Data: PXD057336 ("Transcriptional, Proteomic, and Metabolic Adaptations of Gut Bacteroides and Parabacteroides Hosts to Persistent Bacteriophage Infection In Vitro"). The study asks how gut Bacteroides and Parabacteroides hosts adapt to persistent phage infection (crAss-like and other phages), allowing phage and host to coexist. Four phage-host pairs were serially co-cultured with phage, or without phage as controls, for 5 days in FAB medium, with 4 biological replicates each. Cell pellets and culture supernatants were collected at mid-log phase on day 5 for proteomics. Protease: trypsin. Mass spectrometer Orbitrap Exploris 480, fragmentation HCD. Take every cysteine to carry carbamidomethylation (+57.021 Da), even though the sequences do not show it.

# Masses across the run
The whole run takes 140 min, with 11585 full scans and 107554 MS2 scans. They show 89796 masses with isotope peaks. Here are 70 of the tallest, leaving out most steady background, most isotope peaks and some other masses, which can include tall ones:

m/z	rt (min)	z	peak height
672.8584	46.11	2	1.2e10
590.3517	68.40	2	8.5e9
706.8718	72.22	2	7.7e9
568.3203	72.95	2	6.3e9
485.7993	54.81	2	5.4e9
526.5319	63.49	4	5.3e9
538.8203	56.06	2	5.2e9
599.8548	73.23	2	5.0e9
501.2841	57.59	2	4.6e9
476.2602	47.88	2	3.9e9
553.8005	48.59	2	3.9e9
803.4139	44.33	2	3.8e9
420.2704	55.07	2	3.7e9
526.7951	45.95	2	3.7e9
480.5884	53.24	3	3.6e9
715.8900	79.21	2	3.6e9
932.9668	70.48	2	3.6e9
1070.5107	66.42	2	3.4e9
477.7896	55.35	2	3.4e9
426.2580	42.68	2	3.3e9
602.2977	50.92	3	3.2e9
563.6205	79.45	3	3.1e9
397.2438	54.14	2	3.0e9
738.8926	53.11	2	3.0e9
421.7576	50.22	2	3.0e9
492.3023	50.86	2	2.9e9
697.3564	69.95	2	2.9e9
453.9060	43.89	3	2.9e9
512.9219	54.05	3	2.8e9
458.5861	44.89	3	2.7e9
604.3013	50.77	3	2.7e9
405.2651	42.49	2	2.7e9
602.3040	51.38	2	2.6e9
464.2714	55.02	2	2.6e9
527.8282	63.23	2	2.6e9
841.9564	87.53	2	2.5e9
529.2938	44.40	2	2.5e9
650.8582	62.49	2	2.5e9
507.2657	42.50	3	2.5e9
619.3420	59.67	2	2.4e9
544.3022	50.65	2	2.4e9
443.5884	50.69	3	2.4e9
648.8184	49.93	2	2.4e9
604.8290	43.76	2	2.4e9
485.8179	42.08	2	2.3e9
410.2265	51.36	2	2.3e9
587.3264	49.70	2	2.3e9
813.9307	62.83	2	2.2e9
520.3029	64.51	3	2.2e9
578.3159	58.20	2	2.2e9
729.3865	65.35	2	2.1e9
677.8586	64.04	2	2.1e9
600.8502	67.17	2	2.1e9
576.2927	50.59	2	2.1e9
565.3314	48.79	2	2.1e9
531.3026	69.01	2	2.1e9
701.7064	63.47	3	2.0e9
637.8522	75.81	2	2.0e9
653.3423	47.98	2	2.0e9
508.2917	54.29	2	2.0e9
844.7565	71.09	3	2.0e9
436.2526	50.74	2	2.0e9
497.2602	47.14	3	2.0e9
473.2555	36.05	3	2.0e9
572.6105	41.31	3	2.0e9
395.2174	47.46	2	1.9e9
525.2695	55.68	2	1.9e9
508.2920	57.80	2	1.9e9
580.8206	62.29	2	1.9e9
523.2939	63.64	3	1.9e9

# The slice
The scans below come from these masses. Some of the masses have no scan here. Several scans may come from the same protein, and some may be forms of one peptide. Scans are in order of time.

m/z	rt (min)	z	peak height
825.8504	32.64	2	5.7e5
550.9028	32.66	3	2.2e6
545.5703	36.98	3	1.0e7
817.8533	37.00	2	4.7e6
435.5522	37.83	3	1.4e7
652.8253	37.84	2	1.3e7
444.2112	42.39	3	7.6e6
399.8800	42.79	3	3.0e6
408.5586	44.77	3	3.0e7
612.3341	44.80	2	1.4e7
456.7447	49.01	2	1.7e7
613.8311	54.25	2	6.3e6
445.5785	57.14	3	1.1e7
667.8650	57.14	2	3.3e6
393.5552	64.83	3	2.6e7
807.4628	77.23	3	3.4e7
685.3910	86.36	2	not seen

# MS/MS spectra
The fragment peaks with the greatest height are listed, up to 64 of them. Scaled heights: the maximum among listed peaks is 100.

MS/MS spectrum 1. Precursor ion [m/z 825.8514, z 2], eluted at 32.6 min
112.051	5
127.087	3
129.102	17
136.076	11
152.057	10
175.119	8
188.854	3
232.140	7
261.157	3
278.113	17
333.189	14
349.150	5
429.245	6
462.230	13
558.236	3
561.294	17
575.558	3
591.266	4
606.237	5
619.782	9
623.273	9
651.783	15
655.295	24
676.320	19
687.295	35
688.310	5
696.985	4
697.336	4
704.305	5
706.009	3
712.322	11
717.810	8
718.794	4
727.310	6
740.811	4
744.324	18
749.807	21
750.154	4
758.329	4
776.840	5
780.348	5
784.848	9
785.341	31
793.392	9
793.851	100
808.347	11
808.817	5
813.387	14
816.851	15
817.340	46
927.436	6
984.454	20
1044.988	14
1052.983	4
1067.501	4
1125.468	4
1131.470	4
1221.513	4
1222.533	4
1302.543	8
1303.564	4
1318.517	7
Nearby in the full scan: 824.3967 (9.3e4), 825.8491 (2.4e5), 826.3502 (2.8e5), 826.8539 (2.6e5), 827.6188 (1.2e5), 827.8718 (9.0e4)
Assigned peaks: immonium Y (136.076); y1 (175.119); y2 (232.140); b2 (278.113); y3 (333.189); b3 (349.150); y4 (462.230); y5 (561.294); y11-CH4SO++ (591.266); y12-CH4SO++ (619.782); y11++ (623.273); y12++ (651.783); y13-CH4SO++ (655.295); y6 (676.320); y13++ (687.295); y14-CH4SO++ (712.322); y14++ (744.324); prec-CH4SO++ (793.851); y7 (813.387); prec-H2O++ (816.851); prec-NH3++ (817.340); y8 (927.436); y9 (984.454); b11-CH4SO (1125.468); y10 (1131.470); y12 (1302.543); b12 (1318.517)
First choice: YNAGNM[Oxidation]GNHDVETGR - 99%

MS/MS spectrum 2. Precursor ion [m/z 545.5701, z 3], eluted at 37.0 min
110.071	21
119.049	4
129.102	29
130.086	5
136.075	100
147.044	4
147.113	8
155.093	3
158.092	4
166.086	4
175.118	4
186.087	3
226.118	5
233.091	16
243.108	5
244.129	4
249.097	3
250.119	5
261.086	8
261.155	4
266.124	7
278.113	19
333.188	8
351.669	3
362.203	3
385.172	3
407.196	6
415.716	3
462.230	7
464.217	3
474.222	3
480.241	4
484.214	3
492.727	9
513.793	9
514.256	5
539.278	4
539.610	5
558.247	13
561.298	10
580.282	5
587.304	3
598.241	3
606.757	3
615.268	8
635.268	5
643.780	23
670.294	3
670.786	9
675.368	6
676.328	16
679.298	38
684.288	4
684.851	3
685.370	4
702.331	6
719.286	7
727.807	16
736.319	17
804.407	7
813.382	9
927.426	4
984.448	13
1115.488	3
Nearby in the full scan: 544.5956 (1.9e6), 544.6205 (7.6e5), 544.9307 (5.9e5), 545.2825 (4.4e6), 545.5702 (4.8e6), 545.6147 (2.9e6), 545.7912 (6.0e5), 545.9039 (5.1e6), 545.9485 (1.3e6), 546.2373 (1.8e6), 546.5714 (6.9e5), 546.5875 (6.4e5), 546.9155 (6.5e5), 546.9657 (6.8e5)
Relative to scan 1, this peptide measures about 16.00 Da lighter. Recurring here: scan 1's y1, y3, y4, y5, y6, y7, y8 and y9. Moved by the same mass, divided by the ion's charge: scan 1's y10 to 1115.488, y11++ to 615.268, y12++ to 643.780, y13++ to 679.298, y14++ to 736.319.
Assigned peaks: immonium H (110.071); immonium Y (136.075); y1-NH3 (158.092); y1 (175.118); internal-NA (186.087); internal-NAG (243.108); a2 (250.119); b2-NH3 (261.086); b2 (278.113); y3 (333.188); y7++ (407.196); y4 (462.230); y8++ (464.217); y9-NH3++ (484.214); y9++ (492.727); y10++ (558.247); y5 (561.298); y11-NH3++ (606.757); y11++ (615.268); y12-NH3++ (635.268); y12++ (643.780); y13-H2O++ (670.294); y13-NH3++ (670.786); y6 (676.328); y13++ (679.298); y14-NH3++ (727.807); y14++ (736.319); y7 (813.382); y8 (927.426); y9 (984.448); y10 (1115.488)
First choice: YNAGNMGNHDVETGR - 99%
Likely co-fragmented peptide: HQHALDKEAELTNK, charge 3, m/z 545.28; its peaks: y1 (147.113); y2 (261.155); b2 (266.124); y3 (362.203); b4 (474.222); b5 (587.304); y6 (675.368); b6 (702.331); y7 (804.407)

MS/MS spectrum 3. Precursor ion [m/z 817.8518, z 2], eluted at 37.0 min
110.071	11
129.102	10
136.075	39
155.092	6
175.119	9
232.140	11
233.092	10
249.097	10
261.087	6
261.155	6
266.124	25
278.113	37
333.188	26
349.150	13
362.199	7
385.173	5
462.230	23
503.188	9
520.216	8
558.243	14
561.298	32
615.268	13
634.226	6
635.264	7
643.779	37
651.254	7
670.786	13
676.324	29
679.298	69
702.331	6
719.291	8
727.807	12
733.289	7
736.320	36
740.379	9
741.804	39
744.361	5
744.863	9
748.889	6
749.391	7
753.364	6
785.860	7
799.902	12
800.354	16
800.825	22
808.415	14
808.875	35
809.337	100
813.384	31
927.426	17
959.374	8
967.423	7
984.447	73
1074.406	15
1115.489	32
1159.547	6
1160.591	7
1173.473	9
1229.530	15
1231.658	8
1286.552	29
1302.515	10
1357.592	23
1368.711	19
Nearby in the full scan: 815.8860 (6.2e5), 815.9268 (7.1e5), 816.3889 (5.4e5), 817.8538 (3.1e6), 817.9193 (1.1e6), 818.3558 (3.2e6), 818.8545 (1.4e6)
Same neutral mass as scan 2, in a different charge state and at about the same time. Shared peaks include that scan's y8, y9, y10, y10++, y11++, y12++, y13++ and y14++.
Assigned peaks: immonium H (110.071); immonium Y (136.075); y1 (175.119); y2 (232.140); b2-NH3 (261.087); b2 (278.113); y3 (333.188); b3 (349.150); y4 (462.230); b5-NH3 (503.188); b5 (520.216); y10++ (558.243); y5 (561.298); y11++ (615.268); b6-NH3 (634.226); y12-NH3++ (635.264); y12++ (643.779); b6 (651.254); y13-NH3++ (670.786); y6 (676.324); y13++ (679.298); y14-NH3++ (727.807); y14++ (736.320); prec-NH3++ (809.337); y7 (813.384); y8 (927.426); b9 (959.374); y9-NH3 (967.423); y9 (984.447); b10 (1074.406); y10 (1115.489); b11 (1173.473); y11 (1229.530); y12 (1286.552); b12 (1302.515); y13 (1357.592)
First choice: YNAGNMGNHDVETGR - 99%
Likely co-fragmented peptide: HQHALDKEAELTNK, charge 2, m/z 817.42; its peaks: y2 (261.155); b2 (266.124); b6 (702.331); b10 (1159.547); y11 (1231.658); y12 (1368.711)

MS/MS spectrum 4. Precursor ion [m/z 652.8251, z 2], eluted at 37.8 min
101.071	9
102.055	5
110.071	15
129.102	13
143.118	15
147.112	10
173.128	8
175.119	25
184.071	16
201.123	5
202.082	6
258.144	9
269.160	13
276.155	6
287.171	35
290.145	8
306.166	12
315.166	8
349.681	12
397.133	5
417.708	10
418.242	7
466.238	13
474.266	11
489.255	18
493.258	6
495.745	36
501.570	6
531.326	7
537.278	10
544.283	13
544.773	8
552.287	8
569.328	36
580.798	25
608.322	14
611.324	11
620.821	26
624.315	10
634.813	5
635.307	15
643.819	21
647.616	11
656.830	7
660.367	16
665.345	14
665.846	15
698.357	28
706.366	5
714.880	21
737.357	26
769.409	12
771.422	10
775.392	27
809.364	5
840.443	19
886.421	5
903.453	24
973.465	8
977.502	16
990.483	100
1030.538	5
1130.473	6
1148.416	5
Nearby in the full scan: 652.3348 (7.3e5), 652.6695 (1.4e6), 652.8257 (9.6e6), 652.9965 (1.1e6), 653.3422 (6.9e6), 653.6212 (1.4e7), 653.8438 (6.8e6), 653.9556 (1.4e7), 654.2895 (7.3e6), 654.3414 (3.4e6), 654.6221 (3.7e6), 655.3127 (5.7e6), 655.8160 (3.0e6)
Assigned peaks: immonium Q (101.071); immonium E (102.055); y1 (175.119); b3-H2O (184.071); b3 (202.082); internal-SGI (258.144); a4 (287.171); y2 (290.145); b4 (315.166); y3 (418.242); y8++ (495.745); y4 (531.326); y9++ (552.287); y10++ (580.798); y11++ (624.315); prec-H2O++ (643.819); y5 (660.367); y6 (775.392); y7-NH3 (886.421); y7 (903.453); y8-NH3 (973.465); y8 (990.483)
First choice: GSGISQDELKDR - 99%

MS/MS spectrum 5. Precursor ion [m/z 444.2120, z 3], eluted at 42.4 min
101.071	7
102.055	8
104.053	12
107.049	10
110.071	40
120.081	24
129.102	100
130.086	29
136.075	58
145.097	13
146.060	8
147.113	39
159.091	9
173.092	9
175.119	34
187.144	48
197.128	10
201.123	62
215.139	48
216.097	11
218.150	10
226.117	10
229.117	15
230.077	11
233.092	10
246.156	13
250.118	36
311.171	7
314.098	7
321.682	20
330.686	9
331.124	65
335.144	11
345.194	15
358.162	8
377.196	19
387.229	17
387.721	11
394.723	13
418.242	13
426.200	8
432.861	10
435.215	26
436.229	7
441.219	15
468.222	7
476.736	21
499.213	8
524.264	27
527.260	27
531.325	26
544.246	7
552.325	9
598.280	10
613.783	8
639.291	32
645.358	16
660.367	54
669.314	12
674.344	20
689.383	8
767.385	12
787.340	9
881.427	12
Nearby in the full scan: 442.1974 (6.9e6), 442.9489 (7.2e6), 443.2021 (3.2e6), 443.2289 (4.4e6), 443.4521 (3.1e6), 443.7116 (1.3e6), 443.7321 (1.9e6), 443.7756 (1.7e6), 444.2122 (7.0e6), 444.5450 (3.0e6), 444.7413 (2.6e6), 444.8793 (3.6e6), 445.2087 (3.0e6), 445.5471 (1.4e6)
Assigned peaks: immonium M (104.053); immonium F (120.081); immonium Y (136.075); y1 (175.119); y2 (246.156); a2 (250.118); y3 (377.196); y7++ (441.219); y8-NH3++ (468.222); y8++ (476.736); y4 (524.264); y9++ (527.260); y5 (639.291); y6 (767.385); y7 (881.427)
First choice: NYTANKDFMAR - 99%

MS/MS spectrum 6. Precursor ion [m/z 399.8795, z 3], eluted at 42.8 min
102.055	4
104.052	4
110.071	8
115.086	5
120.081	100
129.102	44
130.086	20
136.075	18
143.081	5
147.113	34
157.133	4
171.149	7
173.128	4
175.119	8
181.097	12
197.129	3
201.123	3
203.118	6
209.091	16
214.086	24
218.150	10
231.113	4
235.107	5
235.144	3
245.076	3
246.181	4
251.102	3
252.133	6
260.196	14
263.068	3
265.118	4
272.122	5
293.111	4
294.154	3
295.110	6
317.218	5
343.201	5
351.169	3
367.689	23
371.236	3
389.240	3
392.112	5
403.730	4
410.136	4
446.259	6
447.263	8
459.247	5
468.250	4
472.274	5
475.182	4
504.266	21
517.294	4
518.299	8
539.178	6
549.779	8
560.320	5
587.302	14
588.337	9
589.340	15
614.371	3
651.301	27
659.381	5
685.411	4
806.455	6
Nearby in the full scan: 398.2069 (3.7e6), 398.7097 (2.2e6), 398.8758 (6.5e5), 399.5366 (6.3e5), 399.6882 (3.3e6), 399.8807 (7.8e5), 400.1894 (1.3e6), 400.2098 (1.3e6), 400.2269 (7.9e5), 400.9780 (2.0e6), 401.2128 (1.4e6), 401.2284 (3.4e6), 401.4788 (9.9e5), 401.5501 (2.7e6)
Assigned peaks: immonium E (102.055); immonium F (120.081); immonium Y (136.075); y1 (175.119); a2 (235.144); y6++ (403.730); y7-H2O++ (459.247); y7++ (468.250); y8++ (549.779); y4 (560.320); y5 (659.381); y6 (806.455)
First choice: VYEFVQKER - 99%

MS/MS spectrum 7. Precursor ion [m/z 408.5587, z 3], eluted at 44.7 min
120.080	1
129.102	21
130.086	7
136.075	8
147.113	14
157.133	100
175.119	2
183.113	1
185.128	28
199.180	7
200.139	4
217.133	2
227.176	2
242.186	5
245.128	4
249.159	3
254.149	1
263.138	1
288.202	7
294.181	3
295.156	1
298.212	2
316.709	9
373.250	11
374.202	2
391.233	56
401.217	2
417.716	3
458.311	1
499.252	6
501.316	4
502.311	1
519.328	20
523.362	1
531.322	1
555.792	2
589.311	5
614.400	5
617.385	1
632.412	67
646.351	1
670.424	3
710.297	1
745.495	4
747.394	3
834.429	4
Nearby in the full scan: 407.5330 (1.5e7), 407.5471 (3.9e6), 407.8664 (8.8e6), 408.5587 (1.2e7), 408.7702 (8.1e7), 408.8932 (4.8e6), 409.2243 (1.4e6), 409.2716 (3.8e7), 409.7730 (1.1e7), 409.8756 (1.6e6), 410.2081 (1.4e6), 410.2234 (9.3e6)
Assigned peaks: immonium Y (136.075); y1 (175.119); a2 (199.180); b2 (227.176); y2 (288.202); y6++ (374.202); y7++ (417.716); y8++ (499.252); y4 (531.322); y9++ (555.792); y5 (646.351); y6 (747.394); y7 (834.429)
First choice: ILYSTDKDLR - 90%
Likely co-fragmented peptide: AIIKPFK, charge 2, m/z 408.77; its peaks: y1 (147.113); b2 (185.128); y2 (294.181); b3 (298.212); y3 (391.233); y4 (519.328); b5 (523.362); y5 (632.412); b6 (670.424); y6 (745.495)

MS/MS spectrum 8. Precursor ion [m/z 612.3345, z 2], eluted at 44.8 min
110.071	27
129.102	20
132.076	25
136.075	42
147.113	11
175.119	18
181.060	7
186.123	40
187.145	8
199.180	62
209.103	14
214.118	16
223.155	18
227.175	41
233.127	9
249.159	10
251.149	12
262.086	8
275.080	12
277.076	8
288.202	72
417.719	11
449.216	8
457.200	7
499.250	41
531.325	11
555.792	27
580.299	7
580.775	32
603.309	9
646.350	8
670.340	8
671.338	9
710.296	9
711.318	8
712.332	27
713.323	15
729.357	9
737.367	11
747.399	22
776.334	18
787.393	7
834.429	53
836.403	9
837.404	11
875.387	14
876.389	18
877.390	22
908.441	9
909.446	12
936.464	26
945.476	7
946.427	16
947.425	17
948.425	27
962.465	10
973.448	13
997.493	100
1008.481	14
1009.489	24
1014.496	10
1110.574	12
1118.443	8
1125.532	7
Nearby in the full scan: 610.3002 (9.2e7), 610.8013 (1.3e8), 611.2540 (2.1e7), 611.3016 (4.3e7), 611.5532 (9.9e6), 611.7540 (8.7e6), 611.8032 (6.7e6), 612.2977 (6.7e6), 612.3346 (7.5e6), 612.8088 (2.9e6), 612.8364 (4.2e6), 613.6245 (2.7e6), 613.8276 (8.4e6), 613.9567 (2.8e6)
The same neutral mass as scan 7, in a different charge state and at about the same time. Shared peaks include that scan's y2, y4, y5, y6, y7, y7++, y8++ and y9++.
Assigned peaks: immonium Y (136.075); y1 (175.119); a2 (199.180); b2 (227.175); y2 (288.202); y7++ (417.719); y8++ (499.250); y4 (531.325); y9++ (555.792); y5 (646.350); y6 (747.399); y7 (834.429); b8 (936.464); y8 (997.493); y9 (1110.574)
First choice: ILYSTDKDLR - 99%

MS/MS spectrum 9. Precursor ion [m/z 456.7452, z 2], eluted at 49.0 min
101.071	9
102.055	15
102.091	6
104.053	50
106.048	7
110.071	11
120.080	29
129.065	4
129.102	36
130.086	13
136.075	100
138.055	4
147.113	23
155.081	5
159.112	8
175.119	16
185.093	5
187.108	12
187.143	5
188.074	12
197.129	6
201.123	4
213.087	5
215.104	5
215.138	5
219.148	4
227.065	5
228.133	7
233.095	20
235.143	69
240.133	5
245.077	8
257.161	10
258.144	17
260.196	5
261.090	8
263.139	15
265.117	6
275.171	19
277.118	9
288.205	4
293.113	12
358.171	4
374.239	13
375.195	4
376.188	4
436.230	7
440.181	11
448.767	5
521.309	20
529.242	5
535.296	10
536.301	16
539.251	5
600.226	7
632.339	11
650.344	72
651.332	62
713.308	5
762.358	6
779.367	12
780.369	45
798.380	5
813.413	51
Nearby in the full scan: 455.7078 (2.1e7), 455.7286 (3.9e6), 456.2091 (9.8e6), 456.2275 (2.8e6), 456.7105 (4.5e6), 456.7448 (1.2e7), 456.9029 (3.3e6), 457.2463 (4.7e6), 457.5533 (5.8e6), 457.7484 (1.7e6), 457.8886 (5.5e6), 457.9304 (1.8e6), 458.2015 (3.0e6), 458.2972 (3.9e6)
Against scan 6, the neutral mass is about 285.14 Da lighter. Shifted by that mass: that scan's y4 to 275.171 (y2 here), y5 to 374.239 (y3 here), y6 to 521.309 (y4 here).
Assigned peaks: immonium Q (101.071); immonium E (102.055); immonium F (120.080); y1-H2O (129.102); y1-NH3 (130.086); immonium Y (136.075); y1 (147.113); internal-VQ (228.133); a2 (235.143); y2-H2O (257.161); y2-NH3 (258.144); b2 (263.139); internal-YE-CO (265.117); y2 (275.171); internal-EF (277.118); internal-YE (293.113); y3 (374.239); internal-EFV (376.188); internal-YEF (440.181); y4 (521.309); b4 (539.251); y5-H2O (632.339); y5 (650.344); y6 (813.413)
First choice: VYEFVQK - 99%

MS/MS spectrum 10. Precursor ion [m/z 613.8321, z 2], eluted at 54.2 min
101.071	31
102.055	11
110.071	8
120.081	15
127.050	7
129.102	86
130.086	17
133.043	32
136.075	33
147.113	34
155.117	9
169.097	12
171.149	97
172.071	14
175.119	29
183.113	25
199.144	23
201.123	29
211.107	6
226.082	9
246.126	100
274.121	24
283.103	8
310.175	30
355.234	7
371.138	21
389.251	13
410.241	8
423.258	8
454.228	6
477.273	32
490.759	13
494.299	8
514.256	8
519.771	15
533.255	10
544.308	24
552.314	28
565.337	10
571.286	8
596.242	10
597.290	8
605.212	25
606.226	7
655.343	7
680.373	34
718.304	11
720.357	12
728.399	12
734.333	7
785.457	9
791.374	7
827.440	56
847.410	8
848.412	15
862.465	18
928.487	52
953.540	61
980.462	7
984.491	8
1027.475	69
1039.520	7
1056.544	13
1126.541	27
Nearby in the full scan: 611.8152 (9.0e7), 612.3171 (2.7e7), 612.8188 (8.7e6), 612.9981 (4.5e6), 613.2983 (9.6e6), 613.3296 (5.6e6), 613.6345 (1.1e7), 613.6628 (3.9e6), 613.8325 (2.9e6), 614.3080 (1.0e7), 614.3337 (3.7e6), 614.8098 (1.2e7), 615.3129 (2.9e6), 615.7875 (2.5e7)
Assigned peaks: immonium Q (101.071); y1-H2O (129.102); y1-NH3 (130.086); a1 (133.043); y1 (147.113); a2 (246.126); b2 (274.121); internal-PAIQ (410.241); y9++ (477.273); y5 (544.308); y6-NH3 (655.343); y7 (785.457); y9 (953.540)
First choice: CIPAIQPVSNK - 90%
Likely co-fragmented peptide: GNQTFQYTIR, charge 2, m/z 614.31; its peaks: b2 (172.071); y1 (175.119); y3 (389.251); y4 (552.314); y5 (680.373); y6 (827.440); y7 (928.487); y8 (1056.544)

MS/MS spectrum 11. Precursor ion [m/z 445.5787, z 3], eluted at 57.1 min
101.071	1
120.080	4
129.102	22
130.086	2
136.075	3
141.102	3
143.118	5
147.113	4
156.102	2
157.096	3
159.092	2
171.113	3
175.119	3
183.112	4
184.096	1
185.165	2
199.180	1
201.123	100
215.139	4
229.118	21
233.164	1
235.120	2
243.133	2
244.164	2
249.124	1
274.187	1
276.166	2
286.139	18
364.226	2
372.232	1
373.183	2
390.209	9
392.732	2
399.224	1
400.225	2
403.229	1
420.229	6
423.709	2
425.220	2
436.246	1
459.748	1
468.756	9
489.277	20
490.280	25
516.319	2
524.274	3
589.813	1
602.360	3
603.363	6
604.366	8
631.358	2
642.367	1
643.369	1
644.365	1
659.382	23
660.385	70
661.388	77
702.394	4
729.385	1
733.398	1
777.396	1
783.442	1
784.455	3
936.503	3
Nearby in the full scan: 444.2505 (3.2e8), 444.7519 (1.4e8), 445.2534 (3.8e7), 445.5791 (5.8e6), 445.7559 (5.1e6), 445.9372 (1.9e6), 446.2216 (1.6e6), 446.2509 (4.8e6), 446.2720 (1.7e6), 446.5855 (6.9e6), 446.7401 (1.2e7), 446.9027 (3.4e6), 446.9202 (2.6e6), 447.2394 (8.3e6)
Assigned peaks: immonium Q (101.071); a2 (129.102); y1-NH3 (130.086); y1 (147.113); b2 (157.096); immonium W (159.092); b4 (399.224); b8-H2O++ (400.225); y7++ (420.229); y8++ (468.756); y9-H2O++ (524.274); y10++ (589.813); y5 (631.358); y6 (702.394); y8 (936.503)
First choice: GVIEPHALGQWK - 90%

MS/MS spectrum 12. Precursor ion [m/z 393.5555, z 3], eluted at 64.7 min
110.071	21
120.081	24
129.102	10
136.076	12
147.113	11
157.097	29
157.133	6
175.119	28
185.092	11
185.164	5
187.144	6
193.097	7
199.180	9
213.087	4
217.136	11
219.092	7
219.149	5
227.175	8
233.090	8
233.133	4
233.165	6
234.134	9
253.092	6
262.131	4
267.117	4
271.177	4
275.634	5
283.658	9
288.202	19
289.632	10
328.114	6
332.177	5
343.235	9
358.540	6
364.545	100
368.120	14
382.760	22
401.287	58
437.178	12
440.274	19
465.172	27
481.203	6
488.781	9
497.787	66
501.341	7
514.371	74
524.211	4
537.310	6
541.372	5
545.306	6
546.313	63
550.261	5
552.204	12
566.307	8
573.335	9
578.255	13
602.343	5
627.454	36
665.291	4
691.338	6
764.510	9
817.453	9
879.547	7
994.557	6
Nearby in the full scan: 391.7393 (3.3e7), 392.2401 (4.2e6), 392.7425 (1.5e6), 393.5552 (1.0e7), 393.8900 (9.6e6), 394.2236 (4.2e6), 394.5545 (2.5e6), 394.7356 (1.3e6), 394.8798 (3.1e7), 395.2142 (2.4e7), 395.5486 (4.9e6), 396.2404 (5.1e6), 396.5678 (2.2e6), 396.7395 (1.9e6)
Assigned peaks: immonium H (110.071); a2 (157.097); y1 (175.119); b2 (185.092); internal-LL-CO (199.180); internal-PD (213.087); internal-LL (227.175); internal-DH (253.092); y2-NH3 (271.177); y2 (288.202); internal-PDD (328.114); y9+++ (364.545); internal-DDH (368.120); y6++ (382.760); y3 (401.287); y7++ (440.274); internal-PDDH (465.172); internal-DDHL (481.203); y8-H2O++ (488.781); y8++ (497.787); y4 (514.371); a5 (524.211); y9-H2O++ (537.310); y9++ (546.313); b5 (552.204); internal-PDDHL (578.255); y5 (627.454); b6 (665.291); internal-PDDHLL (691.338); y6 (764.510); y7 (879.547)
First choice: SPDDHLLLLR - 99%

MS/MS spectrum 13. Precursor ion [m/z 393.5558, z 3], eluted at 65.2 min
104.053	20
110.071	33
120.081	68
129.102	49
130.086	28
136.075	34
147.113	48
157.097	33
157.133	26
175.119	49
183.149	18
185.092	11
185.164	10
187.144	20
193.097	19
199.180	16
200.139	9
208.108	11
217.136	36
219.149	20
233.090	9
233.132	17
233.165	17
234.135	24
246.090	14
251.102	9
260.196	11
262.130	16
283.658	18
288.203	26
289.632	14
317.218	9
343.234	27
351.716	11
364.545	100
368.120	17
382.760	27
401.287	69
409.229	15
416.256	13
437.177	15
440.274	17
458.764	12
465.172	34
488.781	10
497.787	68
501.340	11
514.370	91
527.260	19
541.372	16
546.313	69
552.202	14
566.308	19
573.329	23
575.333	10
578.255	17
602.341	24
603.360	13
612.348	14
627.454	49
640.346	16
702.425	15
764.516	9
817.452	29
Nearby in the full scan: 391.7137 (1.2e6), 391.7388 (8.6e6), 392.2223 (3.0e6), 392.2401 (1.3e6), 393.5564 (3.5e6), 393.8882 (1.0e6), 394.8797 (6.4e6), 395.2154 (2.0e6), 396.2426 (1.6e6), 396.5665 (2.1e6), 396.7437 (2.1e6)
Same precursor as scan 12 and at about the same time. Recurring here: scan 12's y4, y5, y6, y6++, y7++, y8++, y9++ and y9+++.
Assigned peaks: immonium H (110.071); a2 (157.097); y1 (175.119); b2 (185.092); y2 (288.203); y9+++ (364.545); internal-DDH (368.120); y6++ (382.760); y3 (401.287); y7++ (440.274); internal-PDDH (465.172); y8-H2O++ (488.781); y8++ (497.787); y4 (514.370); y9++ (546.313); b5 (552.202); internal-PDDHL (578.255); y5 (627.454); y6 (764.516)
First choice: SPDDHLLLLR - 99%

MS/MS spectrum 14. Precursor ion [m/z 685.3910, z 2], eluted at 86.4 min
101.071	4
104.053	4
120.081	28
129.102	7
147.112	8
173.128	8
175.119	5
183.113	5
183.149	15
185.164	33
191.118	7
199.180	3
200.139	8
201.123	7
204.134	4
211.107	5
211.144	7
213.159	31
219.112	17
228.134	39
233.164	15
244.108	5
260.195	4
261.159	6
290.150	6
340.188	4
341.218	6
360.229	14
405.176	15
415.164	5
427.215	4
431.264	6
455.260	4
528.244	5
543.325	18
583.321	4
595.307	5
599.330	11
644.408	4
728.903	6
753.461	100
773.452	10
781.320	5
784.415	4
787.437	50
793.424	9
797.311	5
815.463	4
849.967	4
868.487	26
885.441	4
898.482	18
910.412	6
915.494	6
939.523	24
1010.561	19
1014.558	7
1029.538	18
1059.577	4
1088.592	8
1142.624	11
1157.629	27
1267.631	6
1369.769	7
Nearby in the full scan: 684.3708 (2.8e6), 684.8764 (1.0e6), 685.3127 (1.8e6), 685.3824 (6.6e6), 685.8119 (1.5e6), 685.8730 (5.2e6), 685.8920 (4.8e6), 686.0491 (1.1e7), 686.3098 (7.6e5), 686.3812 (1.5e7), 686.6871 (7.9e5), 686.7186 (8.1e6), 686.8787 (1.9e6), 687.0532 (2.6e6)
Assigned peaks: immonium F (120.081); y1 (175.119); internal-PI-CO (183.149); a2 (185.164); internal-FA-CO (191.118); internal-PI (211.144); b2 (213.159); internal-FA (219.112); internal-IF-CO (233.164); internal-IF (261.159); internal-FAA (290.150); b3 (360.229); internal-FAAD (405.176); b4 (431.264); y5 (543.325); y7 (753.461); y8 (868.487); y9 (939.523); y10 (1010.561); y11 (1157.629)
First choice: VIFAADPIPSAIR - 90%
Likely co-fragmented peptide: INLNQPMADILK, charge 2, m/z 685.38; its peaks: y1 (147.112); b2 (228.134); y2 (260.195); b3 (341.218); b4 (455.260); b5 (583.321); y7 (787.437); y8 (915.494); y9 (1029.538); y10 (1142.624)

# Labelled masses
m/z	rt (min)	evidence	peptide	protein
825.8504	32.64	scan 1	YNAGNM[Oxidation]GNHDVETGR	Bifunctional metallophosphatase/5'-nucleotidase (A0AB37MBS3)
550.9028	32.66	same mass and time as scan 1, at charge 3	YNAGNM[Oxidation]GNHDVETGR	Bifunctional metallophosphatase/5'-nucleotidase (A0AB37MBS3)
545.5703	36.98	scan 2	YNAGNMGNHDVETGR	Bifunctional metallophosphatase/5'-nucleotidase (A0AB37MBS3)
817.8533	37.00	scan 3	YNAGNMGNHDVETGR	Bifunctional metallophosphatase/5'-nucleotidase (A0AB37MBS3)
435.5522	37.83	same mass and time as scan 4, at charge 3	GSGISQDELKDR	Bifunctional metallophosphatase/5'-nucleotidase (A0AB37MBS3)
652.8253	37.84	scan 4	GSGISQDELKDR	Bifunctional metallophosphatase/5'-nucleotidase (A0AB37MBS3)
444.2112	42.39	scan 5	NYTANKDFMAR	Bifunctional metallophosphatase/5'-nucleotidase (A0AB37MBS3)
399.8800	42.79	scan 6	VYEFVQKER	Bifunctional metallophosphatase/5'-nucleotidase (A0AB37MBS3)
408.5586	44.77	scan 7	ILYSTDKDLR	Bifunctional metallophosphatase/5'-nucleotidase (A0AB37MBS3)
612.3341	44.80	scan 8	ILYSTDKDLR	Bifunctional metallophosphatase/5'-nucleotidase (A0AB37MBS3)
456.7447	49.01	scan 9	VYEFVQK	Bifunctional metallophosphatase/5'-nucleotidase (A0AB37MBS3)
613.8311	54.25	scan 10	CIPAIQPVSNK	Murein DD-endopeptidase MepM (A0A6N2W5A7)
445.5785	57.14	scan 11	GVIEPHALGQWK	Bifunctional metallophosphatase/5'-nucleotidase (A0AB37MBS3)
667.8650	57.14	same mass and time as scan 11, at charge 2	GVIEPHALGQWK	Bifunctional metallophosphatase/5'-nucleotidase (A0AB37MBS3)
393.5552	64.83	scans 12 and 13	SPDDHLLLLR	Bifunctional metallophosphatase/5'-nucleotidase (A0AB37MBS3)
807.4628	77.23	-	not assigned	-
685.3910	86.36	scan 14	VIFAADPIPSAIR	Murein DD-endopeptidase MepM (A0A6N2W5A7)

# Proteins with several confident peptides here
- Scans 1, 2, 3, 4, 5, 6, 7, 8, 9, 11, 12 and 13: 8 peptides of Bifunctional metallophosphatase/5'-nucleotidase (DWZ32_13975, A0AB37MBS3, Bacteroides intestinalis). These scans cover residues 57-65, 110-124, 309-319, 429-438, 514-535 and 546-557 of its 581 residues.
- Scans 10 and 14: 2 peptides of Murein DD-endopeptidase MepM (mepM_1, A0A6N2W5A7, Bacteroides intestinalis). These scans cover residues 97-109 and 168-178 of its 322 residues.